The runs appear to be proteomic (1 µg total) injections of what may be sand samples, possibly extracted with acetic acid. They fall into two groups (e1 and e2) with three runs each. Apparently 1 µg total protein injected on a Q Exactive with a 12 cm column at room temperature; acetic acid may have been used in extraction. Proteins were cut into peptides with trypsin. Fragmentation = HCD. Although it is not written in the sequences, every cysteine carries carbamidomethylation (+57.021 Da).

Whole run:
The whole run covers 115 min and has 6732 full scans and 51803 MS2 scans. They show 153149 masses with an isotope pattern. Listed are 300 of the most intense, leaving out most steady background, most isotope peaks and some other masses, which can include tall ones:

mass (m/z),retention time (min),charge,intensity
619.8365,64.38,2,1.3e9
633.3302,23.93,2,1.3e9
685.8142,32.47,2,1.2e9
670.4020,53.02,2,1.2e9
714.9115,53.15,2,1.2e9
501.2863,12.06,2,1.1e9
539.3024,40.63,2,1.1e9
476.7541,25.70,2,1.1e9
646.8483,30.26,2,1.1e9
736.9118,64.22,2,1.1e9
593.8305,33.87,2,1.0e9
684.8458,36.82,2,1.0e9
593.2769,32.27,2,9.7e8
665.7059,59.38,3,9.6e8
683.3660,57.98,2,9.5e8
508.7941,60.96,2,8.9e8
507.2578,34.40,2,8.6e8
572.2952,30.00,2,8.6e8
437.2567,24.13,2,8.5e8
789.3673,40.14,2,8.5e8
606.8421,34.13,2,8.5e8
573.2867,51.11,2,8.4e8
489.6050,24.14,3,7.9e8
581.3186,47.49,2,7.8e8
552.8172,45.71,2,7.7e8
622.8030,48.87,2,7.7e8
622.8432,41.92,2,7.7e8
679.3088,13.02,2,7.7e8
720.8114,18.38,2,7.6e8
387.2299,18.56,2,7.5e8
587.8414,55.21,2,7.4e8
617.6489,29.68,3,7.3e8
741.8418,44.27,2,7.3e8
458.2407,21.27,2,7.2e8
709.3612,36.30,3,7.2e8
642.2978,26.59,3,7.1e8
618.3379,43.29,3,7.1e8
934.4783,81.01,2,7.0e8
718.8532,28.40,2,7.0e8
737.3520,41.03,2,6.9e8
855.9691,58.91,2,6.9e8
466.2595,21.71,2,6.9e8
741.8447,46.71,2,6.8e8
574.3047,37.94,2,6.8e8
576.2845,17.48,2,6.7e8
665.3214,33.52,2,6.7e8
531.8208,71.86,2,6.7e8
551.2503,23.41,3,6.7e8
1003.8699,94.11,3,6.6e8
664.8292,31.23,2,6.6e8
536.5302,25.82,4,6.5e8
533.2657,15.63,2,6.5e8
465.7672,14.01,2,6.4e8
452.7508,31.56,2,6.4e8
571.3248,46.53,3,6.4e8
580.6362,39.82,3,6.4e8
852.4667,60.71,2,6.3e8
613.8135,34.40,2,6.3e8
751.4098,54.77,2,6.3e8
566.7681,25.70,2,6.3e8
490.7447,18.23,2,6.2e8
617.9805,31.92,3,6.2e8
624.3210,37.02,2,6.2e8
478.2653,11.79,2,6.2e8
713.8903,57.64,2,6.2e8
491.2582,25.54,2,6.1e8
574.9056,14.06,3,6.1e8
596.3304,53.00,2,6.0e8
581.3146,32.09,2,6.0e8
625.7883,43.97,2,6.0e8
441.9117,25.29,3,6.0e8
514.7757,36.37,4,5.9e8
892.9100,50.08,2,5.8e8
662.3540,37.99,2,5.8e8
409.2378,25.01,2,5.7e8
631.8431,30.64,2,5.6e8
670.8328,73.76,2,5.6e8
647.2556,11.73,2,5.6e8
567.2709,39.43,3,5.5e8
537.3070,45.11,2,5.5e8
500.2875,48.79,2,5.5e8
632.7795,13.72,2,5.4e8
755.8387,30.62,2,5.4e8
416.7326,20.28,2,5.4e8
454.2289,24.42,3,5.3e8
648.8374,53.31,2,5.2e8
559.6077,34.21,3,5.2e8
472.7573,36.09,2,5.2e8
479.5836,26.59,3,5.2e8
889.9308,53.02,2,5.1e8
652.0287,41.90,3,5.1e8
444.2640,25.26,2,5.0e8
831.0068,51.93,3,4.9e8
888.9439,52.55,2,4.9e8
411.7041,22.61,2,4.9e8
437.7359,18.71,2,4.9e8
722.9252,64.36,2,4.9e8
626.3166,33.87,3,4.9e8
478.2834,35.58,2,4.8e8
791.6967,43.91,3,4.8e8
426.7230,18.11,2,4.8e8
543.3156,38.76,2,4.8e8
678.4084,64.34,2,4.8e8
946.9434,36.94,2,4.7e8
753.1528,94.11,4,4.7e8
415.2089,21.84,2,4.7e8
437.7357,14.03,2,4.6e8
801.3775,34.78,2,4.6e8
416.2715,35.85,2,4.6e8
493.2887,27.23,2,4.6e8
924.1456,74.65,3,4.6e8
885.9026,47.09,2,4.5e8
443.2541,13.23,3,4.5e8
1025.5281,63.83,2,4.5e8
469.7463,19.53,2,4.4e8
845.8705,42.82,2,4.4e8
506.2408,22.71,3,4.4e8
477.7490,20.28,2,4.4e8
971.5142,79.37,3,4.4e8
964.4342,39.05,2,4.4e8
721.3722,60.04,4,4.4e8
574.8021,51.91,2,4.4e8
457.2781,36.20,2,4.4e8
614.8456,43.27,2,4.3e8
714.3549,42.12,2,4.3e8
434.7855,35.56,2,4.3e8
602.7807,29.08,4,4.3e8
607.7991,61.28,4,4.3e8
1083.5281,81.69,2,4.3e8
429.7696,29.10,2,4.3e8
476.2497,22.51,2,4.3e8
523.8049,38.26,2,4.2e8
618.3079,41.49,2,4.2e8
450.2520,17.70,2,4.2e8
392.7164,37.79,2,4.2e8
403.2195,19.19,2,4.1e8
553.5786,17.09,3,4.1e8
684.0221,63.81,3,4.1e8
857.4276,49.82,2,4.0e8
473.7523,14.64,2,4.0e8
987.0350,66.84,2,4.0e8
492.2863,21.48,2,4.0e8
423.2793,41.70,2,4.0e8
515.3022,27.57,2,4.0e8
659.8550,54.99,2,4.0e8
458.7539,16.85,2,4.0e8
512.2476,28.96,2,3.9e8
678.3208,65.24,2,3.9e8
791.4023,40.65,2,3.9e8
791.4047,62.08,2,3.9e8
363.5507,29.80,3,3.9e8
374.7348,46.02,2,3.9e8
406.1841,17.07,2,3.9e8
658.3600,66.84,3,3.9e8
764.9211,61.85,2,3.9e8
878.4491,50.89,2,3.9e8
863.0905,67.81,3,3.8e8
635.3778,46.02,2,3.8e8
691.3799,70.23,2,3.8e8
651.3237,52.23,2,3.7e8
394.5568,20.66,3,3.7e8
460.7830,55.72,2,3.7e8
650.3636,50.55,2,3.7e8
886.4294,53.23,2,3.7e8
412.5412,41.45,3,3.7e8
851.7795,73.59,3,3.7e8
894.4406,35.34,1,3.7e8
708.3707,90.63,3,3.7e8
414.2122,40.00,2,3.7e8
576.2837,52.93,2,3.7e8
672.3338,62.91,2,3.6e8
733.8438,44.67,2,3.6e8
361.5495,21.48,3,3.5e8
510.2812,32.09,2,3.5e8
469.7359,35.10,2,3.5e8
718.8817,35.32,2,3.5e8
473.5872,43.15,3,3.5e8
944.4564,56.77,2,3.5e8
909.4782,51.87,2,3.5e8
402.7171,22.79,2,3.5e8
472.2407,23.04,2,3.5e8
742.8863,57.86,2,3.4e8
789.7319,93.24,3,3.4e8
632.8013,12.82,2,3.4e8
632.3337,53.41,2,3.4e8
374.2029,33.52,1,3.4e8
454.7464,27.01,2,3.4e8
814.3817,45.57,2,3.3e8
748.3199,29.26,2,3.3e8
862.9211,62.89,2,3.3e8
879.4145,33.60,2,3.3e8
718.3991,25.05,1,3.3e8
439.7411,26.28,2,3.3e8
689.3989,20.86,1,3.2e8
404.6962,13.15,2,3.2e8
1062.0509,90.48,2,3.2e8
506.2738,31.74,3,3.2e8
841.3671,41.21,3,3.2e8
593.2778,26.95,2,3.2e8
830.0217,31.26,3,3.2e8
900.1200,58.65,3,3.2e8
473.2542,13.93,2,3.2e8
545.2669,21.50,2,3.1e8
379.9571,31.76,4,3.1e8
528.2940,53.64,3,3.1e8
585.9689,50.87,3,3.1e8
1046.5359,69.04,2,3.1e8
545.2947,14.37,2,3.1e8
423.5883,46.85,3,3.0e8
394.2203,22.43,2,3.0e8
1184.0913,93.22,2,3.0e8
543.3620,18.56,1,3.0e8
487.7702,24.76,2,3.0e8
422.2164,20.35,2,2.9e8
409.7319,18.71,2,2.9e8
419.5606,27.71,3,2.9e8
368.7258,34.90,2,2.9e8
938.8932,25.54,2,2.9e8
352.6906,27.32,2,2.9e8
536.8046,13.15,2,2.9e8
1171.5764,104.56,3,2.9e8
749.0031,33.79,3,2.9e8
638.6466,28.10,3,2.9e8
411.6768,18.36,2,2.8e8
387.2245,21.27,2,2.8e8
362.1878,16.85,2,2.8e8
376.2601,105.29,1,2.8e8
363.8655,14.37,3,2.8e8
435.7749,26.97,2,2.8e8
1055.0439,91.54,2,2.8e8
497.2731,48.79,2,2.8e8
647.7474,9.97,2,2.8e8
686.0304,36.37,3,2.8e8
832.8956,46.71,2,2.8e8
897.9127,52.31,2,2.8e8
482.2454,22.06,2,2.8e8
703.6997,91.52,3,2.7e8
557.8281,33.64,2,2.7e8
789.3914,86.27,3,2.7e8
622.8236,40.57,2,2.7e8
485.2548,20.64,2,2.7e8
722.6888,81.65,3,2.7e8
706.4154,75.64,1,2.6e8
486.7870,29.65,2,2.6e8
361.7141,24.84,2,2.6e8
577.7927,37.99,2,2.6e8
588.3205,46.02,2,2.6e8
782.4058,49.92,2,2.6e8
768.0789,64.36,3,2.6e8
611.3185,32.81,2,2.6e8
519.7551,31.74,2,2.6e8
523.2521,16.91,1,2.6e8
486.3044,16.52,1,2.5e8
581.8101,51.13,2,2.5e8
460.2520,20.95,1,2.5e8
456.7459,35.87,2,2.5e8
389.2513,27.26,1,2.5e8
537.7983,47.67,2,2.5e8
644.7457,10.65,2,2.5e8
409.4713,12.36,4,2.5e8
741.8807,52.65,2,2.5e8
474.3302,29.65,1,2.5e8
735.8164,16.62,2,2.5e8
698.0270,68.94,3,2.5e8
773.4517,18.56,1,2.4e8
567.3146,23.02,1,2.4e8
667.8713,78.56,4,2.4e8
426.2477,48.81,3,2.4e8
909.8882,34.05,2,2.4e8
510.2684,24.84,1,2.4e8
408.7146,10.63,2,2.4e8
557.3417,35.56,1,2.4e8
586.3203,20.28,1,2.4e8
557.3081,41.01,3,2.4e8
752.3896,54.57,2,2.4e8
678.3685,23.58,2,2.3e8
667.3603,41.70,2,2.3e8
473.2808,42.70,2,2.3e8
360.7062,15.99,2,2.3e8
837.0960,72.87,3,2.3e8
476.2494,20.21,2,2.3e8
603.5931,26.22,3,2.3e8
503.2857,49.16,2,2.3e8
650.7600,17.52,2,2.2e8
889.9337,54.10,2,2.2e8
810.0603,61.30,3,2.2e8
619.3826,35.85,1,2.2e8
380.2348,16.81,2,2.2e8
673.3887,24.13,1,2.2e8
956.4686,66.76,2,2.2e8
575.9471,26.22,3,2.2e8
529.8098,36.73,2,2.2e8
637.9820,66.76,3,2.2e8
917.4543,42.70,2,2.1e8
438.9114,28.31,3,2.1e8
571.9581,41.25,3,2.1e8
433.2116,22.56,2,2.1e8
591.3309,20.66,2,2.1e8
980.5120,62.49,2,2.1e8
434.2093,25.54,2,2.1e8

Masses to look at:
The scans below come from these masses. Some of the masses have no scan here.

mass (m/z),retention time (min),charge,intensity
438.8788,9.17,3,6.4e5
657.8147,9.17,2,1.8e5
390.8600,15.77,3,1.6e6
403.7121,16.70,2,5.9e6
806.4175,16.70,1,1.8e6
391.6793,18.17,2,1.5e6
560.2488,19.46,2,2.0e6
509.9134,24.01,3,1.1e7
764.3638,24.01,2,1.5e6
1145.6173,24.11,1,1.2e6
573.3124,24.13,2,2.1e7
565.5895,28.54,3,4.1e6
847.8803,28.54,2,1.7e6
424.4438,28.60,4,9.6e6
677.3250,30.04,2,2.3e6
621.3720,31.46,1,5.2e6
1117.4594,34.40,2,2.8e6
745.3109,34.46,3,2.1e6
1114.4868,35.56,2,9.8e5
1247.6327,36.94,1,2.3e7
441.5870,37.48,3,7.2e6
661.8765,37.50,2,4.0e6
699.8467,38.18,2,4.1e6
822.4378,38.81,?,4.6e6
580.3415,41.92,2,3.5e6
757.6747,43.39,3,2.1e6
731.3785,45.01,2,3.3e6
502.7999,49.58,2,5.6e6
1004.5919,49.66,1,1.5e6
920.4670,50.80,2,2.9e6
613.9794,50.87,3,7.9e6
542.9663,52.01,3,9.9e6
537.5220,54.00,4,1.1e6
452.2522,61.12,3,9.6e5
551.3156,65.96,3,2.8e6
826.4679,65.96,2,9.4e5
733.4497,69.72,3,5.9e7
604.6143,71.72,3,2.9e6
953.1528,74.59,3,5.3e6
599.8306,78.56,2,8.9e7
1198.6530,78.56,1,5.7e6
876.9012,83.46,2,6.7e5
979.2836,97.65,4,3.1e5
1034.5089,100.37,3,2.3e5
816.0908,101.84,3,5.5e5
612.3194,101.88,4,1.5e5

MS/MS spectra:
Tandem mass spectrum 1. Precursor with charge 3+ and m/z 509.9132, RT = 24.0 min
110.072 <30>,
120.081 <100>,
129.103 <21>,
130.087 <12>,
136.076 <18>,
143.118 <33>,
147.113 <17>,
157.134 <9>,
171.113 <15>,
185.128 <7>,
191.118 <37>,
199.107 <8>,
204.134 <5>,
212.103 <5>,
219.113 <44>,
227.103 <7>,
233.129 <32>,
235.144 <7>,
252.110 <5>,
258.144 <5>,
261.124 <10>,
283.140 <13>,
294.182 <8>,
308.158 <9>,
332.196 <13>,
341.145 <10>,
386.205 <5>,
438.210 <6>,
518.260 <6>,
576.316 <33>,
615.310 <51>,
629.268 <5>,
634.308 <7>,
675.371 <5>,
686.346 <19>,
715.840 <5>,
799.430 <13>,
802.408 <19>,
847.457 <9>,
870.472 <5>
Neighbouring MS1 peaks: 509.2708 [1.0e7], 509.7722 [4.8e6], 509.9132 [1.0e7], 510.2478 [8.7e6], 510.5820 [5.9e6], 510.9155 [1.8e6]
Proposed peptides: {"PYVDNHPEPGQFK": "very likely"}
Fragment matches:
Imm-H 110.072
Imm-F 120.081
y1-H2O 129.103
y1-NH3 130.087
Imm-Y 136.076
y1 147.113
int. PE-CO 199.107
int. PE 227.103
a2 233.129
int. NH 252.110
b2 261.124
int. PGQ 283.140
y2 294.182
a3 332.196
y9-H2O++ 518.260
y5 576.316
y11++ 634.308
y12++ 715.840
y7 802.408

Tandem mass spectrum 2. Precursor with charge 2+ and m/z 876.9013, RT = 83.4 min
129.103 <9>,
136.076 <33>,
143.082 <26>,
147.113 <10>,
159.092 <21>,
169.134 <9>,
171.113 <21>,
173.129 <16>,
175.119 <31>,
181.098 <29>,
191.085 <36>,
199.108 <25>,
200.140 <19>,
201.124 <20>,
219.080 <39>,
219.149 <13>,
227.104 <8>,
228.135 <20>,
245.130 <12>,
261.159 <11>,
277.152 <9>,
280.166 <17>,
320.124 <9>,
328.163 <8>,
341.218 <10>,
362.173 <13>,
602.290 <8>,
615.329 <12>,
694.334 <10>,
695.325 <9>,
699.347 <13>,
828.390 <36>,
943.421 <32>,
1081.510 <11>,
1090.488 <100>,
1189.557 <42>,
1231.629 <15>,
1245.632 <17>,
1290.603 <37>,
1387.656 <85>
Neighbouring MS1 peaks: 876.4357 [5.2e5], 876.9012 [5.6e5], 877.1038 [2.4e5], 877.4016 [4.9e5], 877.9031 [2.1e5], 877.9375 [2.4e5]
Proposed peptides: {"SMFPTVFDEFETFR": "near certain"}
Fragment matches:
int. PT-CO 171.113
int. TV-CO 173.129
y1 175.119
int. PT-H2O 181.098
a2 191.085
int. PT 199.108
int. TV 201.124
b2 219.080
int. FP 245.130
int. VFD 362.173
y11++ 694.334
y5 699.347
y6 828.390
y7 943.421
y8 1090.488
y9 1189.557
y10 1290.603
y11 1387.656

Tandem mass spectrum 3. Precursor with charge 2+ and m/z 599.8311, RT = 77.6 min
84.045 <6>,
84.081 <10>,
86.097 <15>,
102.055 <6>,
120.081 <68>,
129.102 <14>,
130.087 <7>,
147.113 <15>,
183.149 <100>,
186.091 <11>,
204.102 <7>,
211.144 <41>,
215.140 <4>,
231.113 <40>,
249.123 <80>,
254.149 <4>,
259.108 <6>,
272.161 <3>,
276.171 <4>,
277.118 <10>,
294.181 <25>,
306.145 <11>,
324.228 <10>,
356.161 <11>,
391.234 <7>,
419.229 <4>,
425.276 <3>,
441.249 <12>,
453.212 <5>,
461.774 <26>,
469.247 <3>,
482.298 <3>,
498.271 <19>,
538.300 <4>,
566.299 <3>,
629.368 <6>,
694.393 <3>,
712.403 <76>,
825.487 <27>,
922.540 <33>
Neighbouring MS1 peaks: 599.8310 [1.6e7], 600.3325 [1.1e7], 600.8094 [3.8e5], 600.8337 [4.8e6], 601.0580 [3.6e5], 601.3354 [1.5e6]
Proposed peptides: {"EFPILTGFFK": "near certain"}
Fragment matches:
Imm-E-H2O 84.045
Imm-K-NH3 84.081
Imm-L/I 86.097
a1 102.055
Imm-F 120.081
y1-H2O 129.102
y1-NH3 130.087
y1 147.113
int. PI-CO 183.149
int. PI 211.144
int. LT 215.140
a2 249.123
int. LTG-H2O 254.149
b2-H2O 259.108
int. LTG 272.161
y2-H2O 276.171
b2 277.118
y2 294.181
int. TGF 306.145
int. PIL 324.228
b3-H2O 356.161
int. LTGF 419.229
int. PILT 425.276
y3 441.249
int. TGFF 453.212
y8++ 461.774
b4-H2O 469.247
int. PILTG 482.298
y4 498.271
int. PILTGF 629.368
y6-H2O 694.393
y6 712.403
y7 825.487
y8 922.540

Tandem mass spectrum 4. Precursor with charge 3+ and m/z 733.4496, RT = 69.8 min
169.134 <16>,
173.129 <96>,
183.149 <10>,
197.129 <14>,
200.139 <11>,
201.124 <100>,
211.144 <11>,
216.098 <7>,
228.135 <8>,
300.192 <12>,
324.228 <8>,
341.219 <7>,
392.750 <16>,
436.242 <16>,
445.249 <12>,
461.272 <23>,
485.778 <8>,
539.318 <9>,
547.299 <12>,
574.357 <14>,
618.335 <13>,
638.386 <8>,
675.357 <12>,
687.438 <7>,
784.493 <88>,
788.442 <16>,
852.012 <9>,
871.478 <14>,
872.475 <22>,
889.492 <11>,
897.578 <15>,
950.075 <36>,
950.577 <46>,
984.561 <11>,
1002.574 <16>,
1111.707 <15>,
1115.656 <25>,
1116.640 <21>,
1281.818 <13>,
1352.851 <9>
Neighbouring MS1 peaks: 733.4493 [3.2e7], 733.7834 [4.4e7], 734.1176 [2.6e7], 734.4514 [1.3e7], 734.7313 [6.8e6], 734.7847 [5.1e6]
Proposed peptides: not identified

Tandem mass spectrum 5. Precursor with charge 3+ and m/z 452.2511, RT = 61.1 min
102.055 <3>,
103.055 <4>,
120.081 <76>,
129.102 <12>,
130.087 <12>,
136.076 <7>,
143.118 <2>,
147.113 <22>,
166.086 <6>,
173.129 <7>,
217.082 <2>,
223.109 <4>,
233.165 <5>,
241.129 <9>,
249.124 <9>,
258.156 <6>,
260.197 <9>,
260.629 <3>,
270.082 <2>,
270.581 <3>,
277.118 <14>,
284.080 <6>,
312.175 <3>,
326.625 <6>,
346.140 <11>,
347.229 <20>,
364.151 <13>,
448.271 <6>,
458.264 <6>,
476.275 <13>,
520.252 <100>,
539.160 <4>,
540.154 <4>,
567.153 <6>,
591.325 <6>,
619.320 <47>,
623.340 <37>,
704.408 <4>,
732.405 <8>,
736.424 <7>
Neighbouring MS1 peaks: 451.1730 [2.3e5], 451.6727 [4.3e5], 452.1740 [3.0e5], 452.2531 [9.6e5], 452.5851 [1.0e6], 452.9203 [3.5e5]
Proposed peptides: {"TRFDVLFESLK": "near certain"}
Fragment matches:
Imm-E 102.055
Imm-F 120.081
y1-H2O 129.102
y1-NH3 130.087
y1 147.113
int. ES 217.082
b2-NH3 241.129
int. FE-CO 249.124
b2 258.156
y2 260.197
b4++ 260.629
int. FE 277.118
y5++ 312.175
int. FES-H2O 346.140
y3 347.229
int. FES 364.151
y4-H2O 458.264
y4 476.275
b4 520.252
a5 591.325
b5 619.320
y5 623.340
a6 704.408
b6 732.405
y6 736.424

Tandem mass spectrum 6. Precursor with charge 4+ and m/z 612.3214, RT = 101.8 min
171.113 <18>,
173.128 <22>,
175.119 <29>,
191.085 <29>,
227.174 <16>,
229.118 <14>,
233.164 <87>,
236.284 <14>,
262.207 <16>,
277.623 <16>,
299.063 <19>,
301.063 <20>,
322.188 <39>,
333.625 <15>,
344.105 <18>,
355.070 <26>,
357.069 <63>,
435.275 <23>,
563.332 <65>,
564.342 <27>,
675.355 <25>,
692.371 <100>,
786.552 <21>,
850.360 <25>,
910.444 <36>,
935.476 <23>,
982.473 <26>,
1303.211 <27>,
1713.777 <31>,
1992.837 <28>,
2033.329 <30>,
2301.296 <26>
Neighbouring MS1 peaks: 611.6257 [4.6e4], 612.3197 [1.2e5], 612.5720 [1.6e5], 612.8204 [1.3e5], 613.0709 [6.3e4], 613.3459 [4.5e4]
Proposed peptides: {"FLNGADLNHLVASLASMEQIFR": "very likely"}
Fragment matches:
int. VA 171.113
y1 175.119
int. DL 229.118
a2 233.164
y2 322.188
y3 435.275
y4 563.332
y5-NH3 675.355
y5 692.371
y7 910.444
b9 982.473

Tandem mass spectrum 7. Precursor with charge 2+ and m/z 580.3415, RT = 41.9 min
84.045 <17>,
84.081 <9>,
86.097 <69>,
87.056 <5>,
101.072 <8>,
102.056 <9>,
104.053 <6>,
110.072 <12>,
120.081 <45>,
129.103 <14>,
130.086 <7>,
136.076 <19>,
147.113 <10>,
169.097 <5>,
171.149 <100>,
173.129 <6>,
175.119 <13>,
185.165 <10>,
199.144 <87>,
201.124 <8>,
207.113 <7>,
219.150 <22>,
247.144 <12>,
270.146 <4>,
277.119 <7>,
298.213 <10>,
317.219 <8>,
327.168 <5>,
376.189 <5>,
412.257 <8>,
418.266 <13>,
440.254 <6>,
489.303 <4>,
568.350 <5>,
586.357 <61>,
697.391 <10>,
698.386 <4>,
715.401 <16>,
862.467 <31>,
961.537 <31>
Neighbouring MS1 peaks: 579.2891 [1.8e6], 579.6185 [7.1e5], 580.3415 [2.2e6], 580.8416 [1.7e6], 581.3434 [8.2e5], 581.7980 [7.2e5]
Proposed peptides: {"VVVFEPATGLK": "near certain"}
Fragment matches:
Imm-E-H2O 84.045
Imm-K-NH3 84.081
Imm-L/I 86.097
Imm-E 102.056
Imm-F 120.081
y1-H2O 129.103
y1-NH3 130.086
y1 147.113
int. PA 169.097
a2 171.149
b2 199.144
int. VF-CO 219.150
int. VF 247.144
int. PAT 270.146
int. FE 277.119
b3 298.213
y3 317.219
int. PATG 327.168
int. VFE 376.189
y4 418.266
int. PATGL 440.254
y5 489.303
y6-H2O 568.350
y6 586.357
y7-H2O 697.391
y7 715.401
y8 862.467
y9 961.537

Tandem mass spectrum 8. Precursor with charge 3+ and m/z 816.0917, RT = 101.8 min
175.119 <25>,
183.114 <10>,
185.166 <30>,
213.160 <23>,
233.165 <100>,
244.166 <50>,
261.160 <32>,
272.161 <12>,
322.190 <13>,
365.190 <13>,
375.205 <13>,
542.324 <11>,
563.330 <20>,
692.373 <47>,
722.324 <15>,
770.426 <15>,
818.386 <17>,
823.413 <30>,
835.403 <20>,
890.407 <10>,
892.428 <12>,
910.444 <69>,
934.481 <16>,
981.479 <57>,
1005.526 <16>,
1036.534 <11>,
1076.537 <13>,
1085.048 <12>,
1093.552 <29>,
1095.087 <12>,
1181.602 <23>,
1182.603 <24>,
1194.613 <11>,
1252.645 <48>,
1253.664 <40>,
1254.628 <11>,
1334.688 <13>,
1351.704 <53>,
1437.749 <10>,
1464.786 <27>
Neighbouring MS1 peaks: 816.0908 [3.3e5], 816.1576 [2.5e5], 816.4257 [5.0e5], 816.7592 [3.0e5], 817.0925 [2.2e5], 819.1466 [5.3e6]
The same neutral mass as scan 6, at another charge and at about the same time. Recurring here: that scan's y1, y2, y4, y5 and y7.
Proposed peptides: {"FLNGADLNHLVASLASMEQIFR": "near certain"}
Fragment matches:
y1 175.119
int. LV-CO 185.166
int. LV 213.160
a2 233.165
b2 261.160
int. ASL 272.161
y2 322.190
b3 375.205
y4 563.330
y5 692.373
y6 823.413
y7-H2O 892.428
y7 910.444
y8 981.479
y19++ 1036.534
y20-NH3++ 1085.048
y20++ 1093.552
y10 1181.602
y10 isotope 1182.603
y11 1252.645
b13-H2O 1334.688
y12 1351.704
y13 1464.786

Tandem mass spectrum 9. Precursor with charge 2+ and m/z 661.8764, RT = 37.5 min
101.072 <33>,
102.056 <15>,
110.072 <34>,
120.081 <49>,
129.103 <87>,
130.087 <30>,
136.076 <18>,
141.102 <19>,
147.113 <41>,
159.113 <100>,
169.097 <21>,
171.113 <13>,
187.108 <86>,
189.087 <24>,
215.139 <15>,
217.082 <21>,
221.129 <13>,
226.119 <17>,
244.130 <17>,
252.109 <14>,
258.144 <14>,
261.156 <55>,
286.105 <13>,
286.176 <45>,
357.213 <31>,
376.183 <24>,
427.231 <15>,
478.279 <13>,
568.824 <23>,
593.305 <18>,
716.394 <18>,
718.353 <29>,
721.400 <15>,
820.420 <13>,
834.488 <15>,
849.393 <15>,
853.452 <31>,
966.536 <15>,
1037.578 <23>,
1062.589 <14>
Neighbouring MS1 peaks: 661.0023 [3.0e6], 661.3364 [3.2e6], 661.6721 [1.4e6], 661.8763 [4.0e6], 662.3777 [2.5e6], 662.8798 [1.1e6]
Proposed peptides: {"SVVALHNLIDNK": "near certain"}
Fragment matches:
Imm-H 110.072
y1-H2O 129.103
y1-NH3 130.087
y1 147.113
a2 159.113
b2-H2O 169.097
int. VA 171.113
b2 187.108
y2-NH3 244.130
int. HN 252.109
y2 261.156
b3 286.176
b4 357.213
y3 376.183
y7++ 427.231
int. LHNL 478.279
y10++ 568.824
y6 716.394
b7 721.400
b8 834.488
y7 853.452
y8 966.536
y9 1037.578
b10 1062.589

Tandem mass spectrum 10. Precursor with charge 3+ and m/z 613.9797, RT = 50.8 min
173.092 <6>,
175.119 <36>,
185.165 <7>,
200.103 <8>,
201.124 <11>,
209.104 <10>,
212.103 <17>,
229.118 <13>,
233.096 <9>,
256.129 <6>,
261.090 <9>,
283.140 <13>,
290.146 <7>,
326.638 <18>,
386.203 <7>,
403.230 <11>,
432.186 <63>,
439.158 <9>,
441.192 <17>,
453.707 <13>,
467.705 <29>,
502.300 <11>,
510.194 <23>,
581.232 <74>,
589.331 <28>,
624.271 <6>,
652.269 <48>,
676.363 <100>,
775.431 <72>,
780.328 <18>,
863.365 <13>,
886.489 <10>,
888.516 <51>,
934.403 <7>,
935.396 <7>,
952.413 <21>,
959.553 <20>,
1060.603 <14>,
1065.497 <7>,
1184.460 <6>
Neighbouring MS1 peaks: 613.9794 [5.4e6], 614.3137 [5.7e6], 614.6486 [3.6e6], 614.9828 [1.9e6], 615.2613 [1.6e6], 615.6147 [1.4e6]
Proposed peptides: {"HADDAAAQTALVSSVLDR": "near certain"}
Fragment matches:
int. TA 173.092
y1 175.119
int. AQ 200.103
int. LD-CO 201.124
b2 209.104
int. LD 229.118
y2 290.146
b7++ 326.638
y3-NH3 386.203
y3 403.230
b9-H2O++ 432.186
b4 439.158
b9++ 441.192
b10-H2O++ 467.705
y4 502.300
b5 510.194
b6 581.232
y5 589.331
a7 624.271
b7 652.269
y6 676.363
y7 775.431
b8 780.328
b9-H2O 863.365
y8 888.516
b10-H2O 934.403
b10 952.413
y9 959.553
y10 1060.603
b11 1065.497

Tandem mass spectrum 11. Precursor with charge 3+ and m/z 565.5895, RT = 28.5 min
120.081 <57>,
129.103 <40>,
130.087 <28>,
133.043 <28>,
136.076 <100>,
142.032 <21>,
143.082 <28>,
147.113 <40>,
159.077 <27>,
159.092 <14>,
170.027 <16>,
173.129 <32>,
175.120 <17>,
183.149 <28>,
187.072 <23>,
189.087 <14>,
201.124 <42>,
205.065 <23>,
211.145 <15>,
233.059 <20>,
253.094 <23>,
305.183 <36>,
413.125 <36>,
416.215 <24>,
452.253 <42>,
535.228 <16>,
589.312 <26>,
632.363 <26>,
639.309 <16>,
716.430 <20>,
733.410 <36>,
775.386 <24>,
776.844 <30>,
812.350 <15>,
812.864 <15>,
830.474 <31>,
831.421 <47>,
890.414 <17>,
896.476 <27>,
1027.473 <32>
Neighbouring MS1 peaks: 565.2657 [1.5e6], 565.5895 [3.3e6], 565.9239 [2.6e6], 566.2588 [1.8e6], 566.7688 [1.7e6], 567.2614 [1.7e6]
Proposed peptides: {"AACDHIHDWHFGTK": "near certain"}
Fragment matches:
Imm-F 120.081
y1-H2O 129.103
y1-NH3 130.087
Imm-C(cam) 133.043
b2 143.082
y1 147.113
Imm-W 159.092
y3 305.183
int. CDH 413.125
y4 452.253
y5 589.312
y10++ 639.309
y6 775.386
y12++ 776.844
y13++ 812.350
y7 890.414
y8 1027.473

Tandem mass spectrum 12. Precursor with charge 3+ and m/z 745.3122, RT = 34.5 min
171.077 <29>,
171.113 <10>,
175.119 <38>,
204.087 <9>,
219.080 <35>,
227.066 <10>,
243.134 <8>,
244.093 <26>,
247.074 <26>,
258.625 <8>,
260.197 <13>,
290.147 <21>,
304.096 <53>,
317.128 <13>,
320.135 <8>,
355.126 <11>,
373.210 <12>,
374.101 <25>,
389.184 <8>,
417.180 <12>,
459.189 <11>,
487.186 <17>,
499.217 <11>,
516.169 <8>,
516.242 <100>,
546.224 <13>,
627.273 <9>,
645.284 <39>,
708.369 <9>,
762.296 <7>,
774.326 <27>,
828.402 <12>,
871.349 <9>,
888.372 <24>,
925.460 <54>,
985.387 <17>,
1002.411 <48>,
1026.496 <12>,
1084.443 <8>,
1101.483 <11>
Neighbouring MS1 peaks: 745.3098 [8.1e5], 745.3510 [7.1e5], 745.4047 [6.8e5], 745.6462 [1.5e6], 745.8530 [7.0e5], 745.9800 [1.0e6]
Proposed peptides: {"DMGLESEQDQVNNEEPEDR": "near certain"}
Fragment matches:
int. GL 171.113
y1 175.119
a2 219.080
int. LE 243.134
int. QD 244.093
b2 247.074
y4++ 258.625
y2 290.147
b3 304.096
a4 389.184
b4 417.180
y4-NH3 499.217
y4 516.242
b5 546.224
y5-H2O 627.273
y5 645.284
b7 762.296
y6 774.326
y7-NH3 871.349
y7 888.372
y8-NH3 985.387
y8 1002.411
y9 1101.483

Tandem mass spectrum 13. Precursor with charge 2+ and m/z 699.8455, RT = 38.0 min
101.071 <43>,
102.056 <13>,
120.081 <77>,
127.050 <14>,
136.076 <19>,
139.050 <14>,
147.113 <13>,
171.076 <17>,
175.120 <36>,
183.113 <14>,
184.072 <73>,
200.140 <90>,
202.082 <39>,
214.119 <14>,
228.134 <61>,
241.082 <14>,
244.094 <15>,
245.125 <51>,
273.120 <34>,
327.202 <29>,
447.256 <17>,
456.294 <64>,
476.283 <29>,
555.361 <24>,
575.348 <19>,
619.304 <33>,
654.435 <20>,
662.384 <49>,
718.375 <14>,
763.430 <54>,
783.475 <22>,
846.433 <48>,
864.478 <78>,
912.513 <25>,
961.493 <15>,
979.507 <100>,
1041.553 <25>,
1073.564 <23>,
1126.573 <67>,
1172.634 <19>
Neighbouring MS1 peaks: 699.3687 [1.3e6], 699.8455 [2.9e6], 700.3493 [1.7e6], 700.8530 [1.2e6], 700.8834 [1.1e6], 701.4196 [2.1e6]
Proposed peptides: {"GSGAFDTTSVTSIR": "near certain"}
Fragment matches:
Imm-F 120.081
b2-H2O 127.050
y1 175.120
b3-H2O 184.072
b3 202.082
a4 245.125
b4 273.120
y4 476.283
y5 575.348
y12-NH3++ 619.304
y6 662.384
y7 763.430
y8 864.478
y9-H2O 961.493
y9 979.507
y10 1126.573

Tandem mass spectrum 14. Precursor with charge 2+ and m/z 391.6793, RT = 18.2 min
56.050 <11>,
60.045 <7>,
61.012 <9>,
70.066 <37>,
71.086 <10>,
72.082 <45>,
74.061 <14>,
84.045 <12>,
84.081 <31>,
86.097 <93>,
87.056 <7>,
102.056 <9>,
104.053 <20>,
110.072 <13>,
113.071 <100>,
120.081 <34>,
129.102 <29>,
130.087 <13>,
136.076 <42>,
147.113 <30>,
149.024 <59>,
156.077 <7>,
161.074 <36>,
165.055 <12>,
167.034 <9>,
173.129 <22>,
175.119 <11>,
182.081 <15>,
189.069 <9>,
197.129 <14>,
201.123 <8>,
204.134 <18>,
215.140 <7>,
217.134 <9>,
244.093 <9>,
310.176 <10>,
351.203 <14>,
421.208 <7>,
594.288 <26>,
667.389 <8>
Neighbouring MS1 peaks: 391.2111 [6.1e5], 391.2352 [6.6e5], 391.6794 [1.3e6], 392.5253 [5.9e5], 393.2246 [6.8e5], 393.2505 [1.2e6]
Proposed peptides: {"GMGADFGK": "near certain"}
Fragment matches:
Imm-K-NH3 84.081
Imm-M 104.053
Imm-F 120.081
y1-H2O 129.102
y1-NH3 130.087
y1 147.113
a2 161.074
b2 189.069
y2 204.134
int. GAD 244.093
y3 351.203
y6 594.288

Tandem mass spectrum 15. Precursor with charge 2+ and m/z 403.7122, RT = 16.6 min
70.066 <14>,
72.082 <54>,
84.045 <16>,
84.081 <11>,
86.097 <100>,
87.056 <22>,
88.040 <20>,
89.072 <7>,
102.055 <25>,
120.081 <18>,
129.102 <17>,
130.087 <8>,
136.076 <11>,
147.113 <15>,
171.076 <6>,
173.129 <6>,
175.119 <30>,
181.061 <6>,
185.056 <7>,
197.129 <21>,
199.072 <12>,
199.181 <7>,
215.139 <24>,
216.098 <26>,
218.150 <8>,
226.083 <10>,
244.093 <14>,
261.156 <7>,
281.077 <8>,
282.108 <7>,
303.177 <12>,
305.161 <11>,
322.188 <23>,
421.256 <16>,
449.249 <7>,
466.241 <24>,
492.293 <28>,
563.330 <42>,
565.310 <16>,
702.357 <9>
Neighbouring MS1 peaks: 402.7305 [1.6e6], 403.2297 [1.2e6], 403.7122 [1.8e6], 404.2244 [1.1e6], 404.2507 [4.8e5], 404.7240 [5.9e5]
Proposed peptides: {"NEAAVFR": "near certain"}
Fragment matches:
Imm-V 72.082
Imm-E-H2O 84.045
a1 87.056
Imm-E 102.055
Imm-F 120.081
y1 175.119
a2 216.098
b2-H2O 226.083
b2 244.093
y2-NH3 305.161
y2 322.188
y3 421.256
y4 492.293
y5 563.330

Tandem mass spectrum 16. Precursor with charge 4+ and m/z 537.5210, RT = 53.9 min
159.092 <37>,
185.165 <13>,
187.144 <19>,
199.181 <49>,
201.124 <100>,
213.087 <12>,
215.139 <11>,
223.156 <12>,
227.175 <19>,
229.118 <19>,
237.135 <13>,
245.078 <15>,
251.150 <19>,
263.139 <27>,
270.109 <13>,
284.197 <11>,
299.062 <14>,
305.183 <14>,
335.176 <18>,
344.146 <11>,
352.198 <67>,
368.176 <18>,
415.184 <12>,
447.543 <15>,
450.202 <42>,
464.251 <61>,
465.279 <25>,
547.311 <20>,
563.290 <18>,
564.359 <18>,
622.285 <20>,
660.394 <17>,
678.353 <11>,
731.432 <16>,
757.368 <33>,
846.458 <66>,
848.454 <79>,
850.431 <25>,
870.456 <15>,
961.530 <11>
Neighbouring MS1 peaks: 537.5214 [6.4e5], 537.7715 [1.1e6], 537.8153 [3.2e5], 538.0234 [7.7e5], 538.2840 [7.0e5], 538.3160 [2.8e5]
Proposed peptides: {"TIHIVWGPDEEIGHIN(deam)GMK": "near certain"}
Fragment matches:
Imm-W 159.092
a2 187.144
b2 215.139
int. GPD 270.109
y3 335.176
b3 352.198
y12+++ 447.543
y4 450.202
b4 465.279
y5 563.290
b5 564.359
y11++ 622.285
y7 757.368
y8 870.456

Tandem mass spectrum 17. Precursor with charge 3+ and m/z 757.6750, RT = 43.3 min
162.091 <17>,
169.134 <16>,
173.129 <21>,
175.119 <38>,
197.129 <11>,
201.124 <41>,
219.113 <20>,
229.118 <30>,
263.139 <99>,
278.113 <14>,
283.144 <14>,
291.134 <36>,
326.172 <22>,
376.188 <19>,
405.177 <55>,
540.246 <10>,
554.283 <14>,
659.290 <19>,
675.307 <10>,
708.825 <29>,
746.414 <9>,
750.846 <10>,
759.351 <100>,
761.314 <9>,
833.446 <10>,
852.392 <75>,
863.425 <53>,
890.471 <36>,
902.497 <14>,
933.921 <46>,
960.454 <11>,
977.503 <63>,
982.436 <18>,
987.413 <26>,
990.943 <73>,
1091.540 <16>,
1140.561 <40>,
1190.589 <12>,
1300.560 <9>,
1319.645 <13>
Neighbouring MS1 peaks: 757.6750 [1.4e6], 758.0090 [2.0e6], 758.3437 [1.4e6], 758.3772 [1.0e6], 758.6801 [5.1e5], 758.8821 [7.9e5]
Proposed peptides: {"(+26)-TYNYWTVSSRPENNENDR": "toss-up"}
Fragment matches:
int. TV-CO 173.129
y1 175.119
int. TV 201.124
a2 263.139
int. YN 278.113
b2 291.134
b3 405.177
y11++ 659.290
y12++ 708.825
y13++ 759.351
y6 761.314
y14++ 852.392
y15++ 933.921
b16-H2O++ 982.436
y8 987.413
y16++ 990.943
y11-NH3 1300.560

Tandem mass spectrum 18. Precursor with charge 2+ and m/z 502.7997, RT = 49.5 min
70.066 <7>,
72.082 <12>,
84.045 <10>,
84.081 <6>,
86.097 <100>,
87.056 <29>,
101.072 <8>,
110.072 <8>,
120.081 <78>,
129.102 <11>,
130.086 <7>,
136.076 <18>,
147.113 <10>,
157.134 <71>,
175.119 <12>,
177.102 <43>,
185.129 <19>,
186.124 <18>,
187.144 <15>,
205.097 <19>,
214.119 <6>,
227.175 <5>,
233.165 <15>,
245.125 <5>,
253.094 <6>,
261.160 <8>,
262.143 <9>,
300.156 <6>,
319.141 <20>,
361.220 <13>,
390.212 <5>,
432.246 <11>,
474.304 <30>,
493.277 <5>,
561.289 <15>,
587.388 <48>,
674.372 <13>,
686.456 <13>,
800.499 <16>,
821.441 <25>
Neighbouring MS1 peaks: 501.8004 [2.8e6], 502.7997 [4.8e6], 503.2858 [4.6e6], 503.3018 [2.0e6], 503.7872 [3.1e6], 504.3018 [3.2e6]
Proposed peptides: {"GFNVLLVSR": "near certain"}
Fragment matches:
Imm-V 72.082
Imm-L/I 86.097
Imm-N 87.056
Imm-F 120.081
y1 175.119
a2 177.102
int. NV-CO 186.124
b2 205.097
int. NV 214.119
int. LL 227.175
y2-NH3 245.125
b3 319.141
y3 361.220
y4 474.304
y5 587.388
y6 686.456
y7 800.499
Likely co-fragmented peptide: AIFLEGLDK (2+), giving y1 147.113, b2 185.129, y4 432.246, y5 561.289, y6 674.372, y7 821.441

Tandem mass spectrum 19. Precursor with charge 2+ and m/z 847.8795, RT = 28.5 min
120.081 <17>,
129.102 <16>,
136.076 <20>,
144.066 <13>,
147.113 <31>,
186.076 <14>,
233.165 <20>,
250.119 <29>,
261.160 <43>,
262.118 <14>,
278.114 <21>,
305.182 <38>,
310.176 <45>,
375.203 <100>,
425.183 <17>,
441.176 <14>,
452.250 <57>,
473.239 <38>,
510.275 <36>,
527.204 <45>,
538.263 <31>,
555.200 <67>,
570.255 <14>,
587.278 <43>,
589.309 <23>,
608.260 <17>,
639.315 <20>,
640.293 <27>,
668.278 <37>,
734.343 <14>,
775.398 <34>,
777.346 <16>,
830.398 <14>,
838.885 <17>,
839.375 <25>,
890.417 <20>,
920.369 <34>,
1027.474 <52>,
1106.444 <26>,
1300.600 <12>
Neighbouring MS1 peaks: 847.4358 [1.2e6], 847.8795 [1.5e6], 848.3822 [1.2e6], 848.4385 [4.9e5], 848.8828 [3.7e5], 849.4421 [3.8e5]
Same neutral mass as scan 11, at another charge and at about the same time. The peaks in common include that scan's y1, y3, y4, y5, y7, y8 and y10++.
Proposed peptides: {"AACDHIHDWHFGTK": "near certain"}
Fragment matches:
Imm-F 120.081
y1-H2O 129.102
y1 147.113
y3 305.182
y4 452.250
a5 527.204
b5 555.200
y5 589.309
y10++ 639.315
b6 668.278
y7 890.417
b8 920.369
y8 1027.474
b9 1106.444

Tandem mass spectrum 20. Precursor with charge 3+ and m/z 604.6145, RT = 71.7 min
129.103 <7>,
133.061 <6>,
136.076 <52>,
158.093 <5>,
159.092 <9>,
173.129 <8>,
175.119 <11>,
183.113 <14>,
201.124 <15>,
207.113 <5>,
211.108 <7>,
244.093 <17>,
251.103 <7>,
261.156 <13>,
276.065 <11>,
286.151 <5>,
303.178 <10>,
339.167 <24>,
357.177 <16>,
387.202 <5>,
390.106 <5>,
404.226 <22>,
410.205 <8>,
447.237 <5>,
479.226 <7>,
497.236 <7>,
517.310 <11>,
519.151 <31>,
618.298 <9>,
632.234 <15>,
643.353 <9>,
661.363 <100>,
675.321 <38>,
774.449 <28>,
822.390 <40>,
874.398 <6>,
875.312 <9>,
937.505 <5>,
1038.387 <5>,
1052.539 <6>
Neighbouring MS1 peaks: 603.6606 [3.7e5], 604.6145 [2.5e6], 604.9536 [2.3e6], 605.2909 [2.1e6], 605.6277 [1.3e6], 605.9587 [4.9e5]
Proposed peptides: {"DCNEIQDYLGSLTGAR": "near certain"}
Fragment matches:
Imm-Y 136.076
y1-NH3 158.093
int. SL-CO 173.129
y1 175.119
int. SL-H2O 183.113
int. SL 201.124
int. NE 244.093
b2 276.065
y3-NH3 286.151
y3 303.178
y4-NH3 387.202
b3 390.106
y4 404.226
y5 517.310
b4 519.151
b5 632.234
y7-H2O 643.353
y7 661.363
y8 774.449
y9 937.505
b8 1038.387
y10 1052.539
Likely co-fragmented peptide: EVQASFETVFGGNWNK (3+), giving y2 261.156, b3 357.177, y3 447.237, y5 618.298, y6 675.321, y7 822.390

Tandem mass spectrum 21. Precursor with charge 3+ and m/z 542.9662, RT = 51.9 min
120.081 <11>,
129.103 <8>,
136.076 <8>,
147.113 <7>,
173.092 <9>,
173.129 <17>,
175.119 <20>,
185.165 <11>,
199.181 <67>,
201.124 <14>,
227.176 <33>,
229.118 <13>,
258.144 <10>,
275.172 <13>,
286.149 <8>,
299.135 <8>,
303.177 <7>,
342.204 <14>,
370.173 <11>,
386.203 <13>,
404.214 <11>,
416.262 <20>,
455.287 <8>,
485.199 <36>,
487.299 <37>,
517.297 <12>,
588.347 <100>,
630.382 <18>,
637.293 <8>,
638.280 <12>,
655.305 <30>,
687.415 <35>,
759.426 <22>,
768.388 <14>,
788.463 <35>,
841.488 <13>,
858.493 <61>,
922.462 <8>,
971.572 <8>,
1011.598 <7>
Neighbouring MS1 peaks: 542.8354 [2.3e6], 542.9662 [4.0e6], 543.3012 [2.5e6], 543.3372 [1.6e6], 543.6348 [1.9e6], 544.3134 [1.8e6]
Proposed peptides: not identified

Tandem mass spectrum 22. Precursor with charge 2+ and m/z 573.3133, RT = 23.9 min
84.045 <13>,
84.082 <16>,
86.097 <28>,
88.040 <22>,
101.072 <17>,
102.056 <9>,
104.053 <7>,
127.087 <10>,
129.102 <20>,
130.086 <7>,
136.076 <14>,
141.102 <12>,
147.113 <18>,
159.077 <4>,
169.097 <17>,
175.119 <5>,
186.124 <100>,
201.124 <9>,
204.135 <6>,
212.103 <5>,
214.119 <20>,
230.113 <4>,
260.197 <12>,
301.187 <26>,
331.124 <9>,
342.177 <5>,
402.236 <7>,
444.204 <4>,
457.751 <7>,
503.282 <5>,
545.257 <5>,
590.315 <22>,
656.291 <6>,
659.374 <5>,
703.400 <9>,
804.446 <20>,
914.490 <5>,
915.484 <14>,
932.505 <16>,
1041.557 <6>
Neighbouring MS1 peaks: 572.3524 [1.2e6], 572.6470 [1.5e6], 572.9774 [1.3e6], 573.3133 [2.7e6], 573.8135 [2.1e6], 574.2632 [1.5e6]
Proposed peptides: {"NVQTISNEIK": "near certain"}
Fragment matches:
Imm-E-H2O 84.045
Imm-K-NH3 84.082
Imm-L/I 86.097
Imm-Q 101.072
Imm-E 102.056
y1-H2O 129.102
y1-NH3 130.086
y1 147.113
a2 186.124
int. IS 201.124
int. QT-H2O 212.103
b2 214.119
int. QT 230.113
y2 260.197
int. SNE 331.124
b3 342.177
y8-H2O++ 457.751
y4 503.282
y5 590.315
y6 703.400
y7 804.446
y8-H2O 914.490
y8-NH3 915.484
y8 932.505

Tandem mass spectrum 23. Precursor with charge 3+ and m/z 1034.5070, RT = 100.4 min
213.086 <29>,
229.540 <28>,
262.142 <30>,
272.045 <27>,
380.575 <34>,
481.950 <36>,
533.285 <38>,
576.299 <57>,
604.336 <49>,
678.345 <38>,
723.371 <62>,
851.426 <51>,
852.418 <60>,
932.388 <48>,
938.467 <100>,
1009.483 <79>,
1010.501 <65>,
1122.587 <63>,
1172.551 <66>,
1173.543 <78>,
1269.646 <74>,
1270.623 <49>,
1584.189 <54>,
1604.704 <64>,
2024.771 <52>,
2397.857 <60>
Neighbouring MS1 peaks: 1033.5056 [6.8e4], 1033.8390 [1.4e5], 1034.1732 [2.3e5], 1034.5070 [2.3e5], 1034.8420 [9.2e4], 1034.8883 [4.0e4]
Proposed peptides: {"GMGSQQDQVQIDTTDILFIASGAFSNLDK selected as M+2": "likely"}
Fragment matches:
y2 262.142
y5 576.299
y6 723.371
y8 851.426
y9 938.467
y10 1009.483
y11 1122.587
b11 1172.551
y12 1269.646
b15 1604.704

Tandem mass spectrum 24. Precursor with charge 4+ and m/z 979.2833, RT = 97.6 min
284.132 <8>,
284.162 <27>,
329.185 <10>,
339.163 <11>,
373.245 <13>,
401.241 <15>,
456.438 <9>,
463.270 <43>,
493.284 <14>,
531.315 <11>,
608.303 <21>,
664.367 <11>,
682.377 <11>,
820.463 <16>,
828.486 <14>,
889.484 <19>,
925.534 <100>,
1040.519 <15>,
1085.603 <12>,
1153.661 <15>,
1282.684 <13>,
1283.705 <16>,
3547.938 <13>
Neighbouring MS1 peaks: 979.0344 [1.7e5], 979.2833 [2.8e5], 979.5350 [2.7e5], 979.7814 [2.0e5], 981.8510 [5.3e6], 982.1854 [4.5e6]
Proposed peptides: {"LTSVPPNIADLVSLQSLNLWNNQIEDLPPSISSLPK selected as M+1": "toss-up"}
Fragment matches:
b3-H2O 284.162
int. SLQ 329.185
a4 373.245
b4 401.241
y9++ 463.270
y5 531.315
int. PPNIAD 608.303
y8 828.486
y9 925.534
y11 1153.661
y12 1282.684

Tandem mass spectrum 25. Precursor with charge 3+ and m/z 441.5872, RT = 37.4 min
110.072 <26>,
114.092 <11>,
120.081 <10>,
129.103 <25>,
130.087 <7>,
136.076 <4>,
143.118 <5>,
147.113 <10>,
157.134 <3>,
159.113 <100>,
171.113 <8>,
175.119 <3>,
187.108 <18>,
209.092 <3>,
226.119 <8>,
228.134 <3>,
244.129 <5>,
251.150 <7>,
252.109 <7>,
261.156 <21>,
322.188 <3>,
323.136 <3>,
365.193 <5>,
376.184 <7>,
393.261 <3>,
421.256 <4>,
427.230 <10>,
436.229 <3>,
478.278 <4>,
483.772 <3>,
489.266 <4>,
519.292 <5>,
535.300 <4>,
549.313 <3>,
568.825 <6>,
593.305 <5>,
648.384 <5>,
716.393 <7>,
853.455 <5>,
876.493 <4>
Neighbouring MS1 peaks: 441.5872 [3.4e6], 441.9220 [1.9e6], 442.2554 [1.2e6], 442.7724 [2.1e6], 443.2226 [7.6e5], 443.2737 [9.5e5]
Same neutral mass as scan 9, at another charge and at about the same time. Shared peaks include that scan's b2, y1, y2, y3, y6, y7, y7++ and y10++.
Proposed peptides: {"SVVALHNLIDNK": "near certain"}
Fragment matches:
Imm-H 110.072
y1-H2O 129.103
y1-NH3 130.087
int. VA-CO 143.118
y1 147.113
a2 159.113
int. VA 171.113
b2 187.108
int. NL 228.134
y2-NH3 244.129
int. LH 251.150
int. HN 252.109
y2 261.156
int. ALH 322.188
int. LHN 365.193
y3 376.184
int. VALH 421.256
y7++ 427.230
int. ALHN 436.229
int. LHNL 478.278
y8++ 483.772
y4 489.266
y9++ 519.292
y10++ 568.825
y6 716.393
y7 853.455

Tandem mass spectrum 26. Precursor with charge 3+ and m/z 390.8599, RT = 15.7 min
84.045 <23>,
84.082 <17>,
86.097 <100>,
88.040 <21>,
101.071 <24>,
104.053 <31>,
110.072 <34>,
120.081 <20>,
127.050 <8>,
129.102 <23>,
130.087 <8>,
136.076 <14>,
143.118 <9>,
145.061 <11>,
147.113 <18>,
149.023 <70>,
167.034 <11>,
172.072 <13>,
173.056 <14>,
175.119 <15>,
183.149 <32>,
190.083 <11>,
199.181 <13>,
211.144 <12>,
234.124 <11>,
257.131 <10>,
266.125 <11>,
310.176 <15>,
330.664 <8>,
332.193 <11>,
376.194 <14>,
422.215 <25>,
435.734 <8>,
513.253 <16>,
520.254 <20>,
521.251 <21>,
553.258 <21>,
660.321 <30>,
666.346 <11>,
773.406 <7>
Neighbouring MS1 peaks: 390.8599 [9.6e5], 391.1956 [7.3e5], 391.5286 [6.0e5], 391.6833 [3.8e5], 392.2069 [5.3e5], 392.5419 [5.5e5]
Proposed peptides: {"DGQPIFHSNR": "near certain"}
Fragment matches:
Imm-Q-NH3 84.045
Imm-L/I 86.097
a1 88.040
Imm-Q 101.071
Imm-H 110.072
Imm-F 120.081
a2 145.061
b2 173.056
y1 175.119
y4++ 257.131
y5++ 330.664
y3 376.194
y7++ 435.734
y4 513.253
y5 660.321
y6 773.406

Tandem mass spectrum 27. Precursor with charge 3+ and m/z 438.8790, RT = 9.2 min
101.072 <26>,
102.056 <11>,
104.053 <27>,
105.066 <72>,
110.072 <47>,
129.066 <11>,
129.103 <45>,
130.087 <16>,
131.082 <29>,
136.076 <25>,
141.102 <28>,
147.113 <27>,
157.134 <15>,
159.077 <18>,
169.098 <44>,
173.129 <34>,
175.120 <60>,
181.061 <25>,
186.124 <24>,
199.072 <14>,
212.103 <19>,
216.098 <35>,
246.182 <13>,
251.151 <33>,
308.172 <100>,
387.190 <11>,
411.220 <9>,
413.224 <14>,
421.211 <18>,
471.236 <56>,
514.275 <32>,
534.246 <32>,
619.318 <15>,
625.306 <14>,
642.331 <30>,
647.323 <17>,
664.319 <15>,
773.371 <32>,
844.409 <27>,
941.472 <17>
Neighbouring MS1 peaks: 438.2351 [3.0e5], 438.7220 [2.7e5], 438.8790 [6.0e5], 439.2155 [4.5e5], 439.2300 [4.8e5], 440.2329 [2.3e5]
Proposed peptides: {"SQSAPAMQTTHR": "near certain"}
Fragment matches:
Imm-Q 101.072
Imm-M 104.053
Imm-H 110.072
y1 175.120
b2-NH3 199.072
b2 216.098
y6++ 387.190
y3 413.224
y8++ 471.236
y4 514.275
y5-NH3 625.306
y5 642.331
y6 773.371
y7 844.409
y8 941.472

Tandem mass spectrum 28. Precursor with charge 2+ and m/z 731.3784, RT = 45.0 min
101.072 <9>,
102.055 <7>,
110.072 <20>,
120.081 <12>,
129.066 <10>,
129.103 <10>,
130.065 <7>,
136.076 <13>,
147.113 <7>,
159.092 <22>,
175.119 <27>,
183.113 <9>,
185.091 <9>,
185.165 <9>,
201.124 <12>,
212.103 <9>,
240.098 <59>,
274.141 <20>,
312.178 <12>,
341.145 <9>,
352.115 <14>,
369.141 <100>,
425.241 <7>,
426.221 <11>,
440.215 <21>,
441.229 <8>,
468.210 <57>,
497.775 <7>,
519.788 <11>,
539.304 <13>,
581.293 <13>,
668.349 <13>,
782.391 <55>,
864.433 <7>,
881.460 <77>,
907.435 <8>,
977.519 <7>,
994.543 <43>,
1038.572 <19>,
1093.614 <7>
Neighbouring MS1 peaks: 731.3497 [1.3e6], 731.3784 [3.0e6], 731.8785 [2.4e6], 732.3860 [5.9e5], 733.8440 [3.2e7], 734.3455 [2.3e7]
Proposed peptides: {"(pyro)-QQEVIVNELNHR": "near certain"}
Fragment matches:
Imm-Q 101.072
Imm-E 102.055
Imm-H 110.072
y1 175.119
a2 212.103
b2 240.098
y2 312.178
a3 341.145
b3-NH3 352.115
b3 369.141
y3 426.221
a4 440.215
y7++ 441.229
b4 468.210
y8++ 497.775
y4 539.304
b5 581.293
y5 668.349
y6 782.391
y7-NH3 864.433
y7 881.460
y8-NH3 977.519
y8 994.543
y9 1093.614

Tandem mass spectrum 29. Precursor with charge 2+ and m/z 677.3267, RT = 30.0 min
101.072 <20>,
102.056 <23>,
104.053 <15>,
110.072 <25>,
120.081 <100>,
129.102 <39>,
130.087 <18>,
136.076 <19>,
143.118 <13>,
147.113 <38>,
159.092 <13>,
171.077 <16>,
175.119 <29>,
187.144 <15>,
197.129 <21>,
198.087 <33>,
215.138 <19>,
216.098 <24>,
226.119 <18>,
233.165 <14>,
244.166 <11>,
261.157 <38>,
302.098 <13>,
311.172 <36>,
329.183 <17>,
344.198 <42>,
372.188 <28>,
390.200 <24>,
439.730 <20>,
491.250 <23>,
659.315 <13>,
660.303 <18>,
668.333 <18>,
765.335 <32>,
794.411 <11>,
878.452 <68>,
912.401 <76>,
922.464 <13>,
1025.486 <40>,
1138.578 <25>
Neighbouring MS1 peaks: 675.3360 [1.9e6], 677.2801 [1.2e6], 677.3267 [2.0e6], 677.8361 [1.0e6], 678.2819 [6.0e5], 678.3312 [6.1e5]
Proposed peptides: {"QSIIFCNSTQR": "very likely"}
Fragment matches:
a1 101.072
Imm-F 120.081
y1 175.119
b2-H2O 198.087
b2 216.098
b3-H2O 311.172
b3 329.183
p-H2O++ 668.333
y6 765.335
y7 912.401
y8 1025.486
y9 1138.578

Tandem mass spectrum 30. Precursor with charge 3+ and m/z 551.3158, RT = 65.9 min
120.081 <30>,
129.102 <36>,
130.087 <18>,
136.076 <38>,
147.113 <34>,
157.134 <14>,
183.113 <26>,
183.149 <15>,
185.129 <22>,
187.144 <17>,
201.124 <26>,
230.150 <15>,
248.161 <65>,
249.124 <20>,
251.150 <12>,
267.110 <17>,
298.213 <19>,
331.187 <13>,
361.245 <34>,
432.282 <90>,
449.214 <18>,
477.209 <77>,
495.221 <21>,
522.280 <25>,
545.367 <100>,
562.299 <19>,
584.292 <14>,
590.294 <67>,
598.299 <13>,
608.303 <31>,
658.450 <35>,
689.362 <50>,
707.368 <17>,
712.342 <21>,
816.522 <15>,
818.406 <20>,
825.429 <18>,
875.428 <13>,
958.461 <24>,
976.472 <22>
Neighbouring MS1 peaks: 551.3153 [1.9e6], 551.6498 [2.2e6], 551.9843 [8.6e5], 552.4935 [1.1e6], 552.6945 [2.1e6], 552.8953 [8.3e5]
Proposed peptides: {"EVEHLVEGTIIALTK": "near certain"}
Fragment matches:
y1-H2O 129.102
y1-NH3 130.087
y1 147.113
int. IA-CO 157.134
int. IA 185.129
a2 201.124
y2-H2O 230.150
y2 248.161
int. HL 251.150
int. EH 267.110
int. IIA 298.213
y3 361.245
y4 432.282
b4-H2O 477.209
b4 495.221
y5 545.367
b5-H2O 590.294
b5 608.303
y6 658.450
b6-H2O 689.362
b6 707.368
y8 816.522
b7-H2O 818.406
b8-H2O 875.428
b9-H2O 976.472

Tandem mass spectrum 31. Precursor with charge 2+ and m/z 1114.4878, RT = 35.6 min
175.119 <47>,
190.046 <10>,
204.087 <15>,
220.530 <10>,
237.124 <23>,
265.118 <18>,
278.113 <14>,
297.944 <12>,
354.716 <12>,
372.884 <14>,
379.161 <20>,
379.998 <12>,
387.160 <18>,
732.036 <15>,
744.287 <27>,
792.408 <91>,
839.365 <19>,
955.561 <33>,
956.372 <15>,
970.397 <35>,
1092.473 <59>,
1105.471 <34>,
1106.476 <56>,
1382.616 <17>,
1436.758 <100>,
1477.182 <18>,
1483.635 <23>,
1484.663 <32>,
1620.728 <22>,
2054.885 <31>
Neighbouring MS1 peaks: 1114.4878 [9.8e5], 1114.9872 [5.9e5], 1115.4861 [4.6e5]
Proposed peptides: {"TYNYWTVSSRPENNEN(-nh3)DR": "long shot", "TYNYWTVSSRPEN(-nh3)NENDR": "long shot", "TYNYWTVSSRPENN(-nh3)ENDR": "long shot"}
Same sequence; the site is what is uncertain.
Fragment matches, taking the likeliest candidate:
y1 175.119
a2 237.124
b2 265.118
b3 379.161
y3 387.160
y6 744.287
y8 970.397
p-H2O++ 1105.471
y12-NH3 1382.616
y13-NH3 1483.635
b12 1484.663

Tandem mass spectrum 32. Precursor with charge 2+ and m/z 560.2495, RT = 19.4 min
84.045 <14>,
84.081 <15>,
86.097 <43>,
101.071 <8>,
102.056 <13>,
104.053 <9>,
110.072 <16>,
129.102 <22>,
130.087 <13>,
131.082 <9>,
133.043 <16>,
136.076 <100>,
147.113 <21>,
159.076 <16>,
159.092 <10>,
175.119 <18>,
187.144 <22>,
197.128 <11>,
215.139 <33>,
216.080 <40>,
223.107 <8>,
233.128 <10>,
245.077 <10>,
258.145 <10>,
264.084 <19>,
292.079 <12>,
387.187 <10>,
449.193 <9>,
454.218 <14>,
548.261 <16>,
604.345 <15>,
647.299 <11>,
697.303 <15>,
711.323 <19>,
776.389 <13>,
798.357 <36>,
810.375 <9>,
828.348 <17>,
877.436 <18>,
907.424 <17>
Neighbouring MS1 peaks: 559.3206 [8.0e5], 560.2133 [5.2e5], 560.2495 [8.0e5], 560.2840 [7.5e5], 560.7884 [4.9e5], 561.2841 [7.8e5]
Proposed peptides: {"TGYSYVNCR": "near certain"}
Fragment matches:
a2 131.082
Imm-C(cam) 133.043
Imm-Y 136.076
b2 159.076
y1 175.119
y3 449.193
y4 548.261
y5 711.323
y6 798.357

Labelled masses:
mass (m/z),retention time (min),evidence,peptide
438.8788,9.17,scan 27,SQSAPAMQTTHR
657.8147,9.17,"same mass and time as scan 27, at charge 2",SQSAPAMQTTHR
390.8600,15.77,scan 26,DGQPIFHSNR
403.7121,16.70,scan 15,NEAAVFR
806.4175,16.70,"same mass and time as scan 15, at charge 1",NEAAVFR
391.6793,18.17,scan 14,GMGADFGK
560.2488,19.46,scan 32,TGYSYVNCR
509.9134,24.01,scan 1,PYVDNHPEPGQFK
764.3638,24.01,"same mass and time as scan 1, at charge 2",PYVDNHPEPGQFK
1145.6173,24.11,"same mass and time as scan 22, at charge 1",NVQTISNEIK
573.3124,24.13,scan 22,NVQTISNEIK
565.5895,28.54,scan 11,AACDHIHDWHFGTK
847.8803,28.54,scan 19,AACDHIHDWHFGTK
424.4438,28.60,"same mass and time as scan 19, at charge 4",AACDHIHDWHFGTK
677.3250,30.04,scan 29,QSIIFCNSTQR
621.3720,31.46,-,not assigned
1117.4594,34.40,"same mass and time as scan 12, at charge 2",DMGLESEQDQVNNEEPEDR
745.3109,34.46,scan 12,DMGLESEQDQVNNEEPEDR
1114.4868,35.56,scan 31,TYNYWTVSSRPENNEN(-nh3)DR (only a guess)
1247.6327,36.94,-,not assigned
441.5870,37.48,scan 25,SVVALHNLIDNK
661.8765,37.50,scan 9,SVVALHNLIDNK
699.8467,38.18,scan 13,GSGAFDTTSVTSIR
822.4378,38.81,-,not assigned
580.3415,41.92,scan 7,VVVFEPATGLK
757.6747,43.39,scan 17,(+26)-TYNYWTVSSRPENNENDR (uncertain)
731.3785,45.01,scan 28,(pyro)-QQEVIVNELNHR
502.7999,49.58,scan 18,GFNVLLVSR
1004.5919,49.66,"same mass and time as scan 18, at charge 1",GFNVLLVSR
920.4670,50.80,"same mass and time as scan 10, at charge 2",HADDAAAQTALVSSVLDR
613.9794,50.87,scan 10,HADDAAAQTALVSSVLDR
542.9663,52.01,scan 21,not assigned
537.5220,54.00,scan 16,TIHIVWGPDEEIGHIN(deam)GMK
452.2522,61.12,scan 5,TRFDVLFESLK
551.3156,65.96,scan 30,EVEHLVEGTIIALTK
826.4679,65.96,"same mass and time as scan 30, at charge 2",EVEHLVEGTIIALTK
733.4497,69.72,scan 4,not assigned
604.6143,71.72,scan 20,DCNEIQDYLGSLTGAR
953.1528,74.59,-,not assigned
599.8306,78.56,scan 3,EFPILTGFFK
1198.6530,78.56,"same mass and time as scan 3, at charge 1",EFPILTGFFK
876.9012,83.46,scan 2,SMFPTVFDEFETFR
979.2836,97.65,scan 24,LTSVPPNIADLVSLQSLNLWNNQIEDLPPSISSLPK selected as M+1 (uncertain)
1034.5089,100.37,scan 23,GMGSQQDQVQIDTTDILFIASGAFSNLDK selected as M+2 (uncertain)
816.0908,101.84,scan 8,FLNGADLNHLVASLASMEQIFR
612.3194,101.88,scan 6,FLNGADLNHLVASLASMEQIFR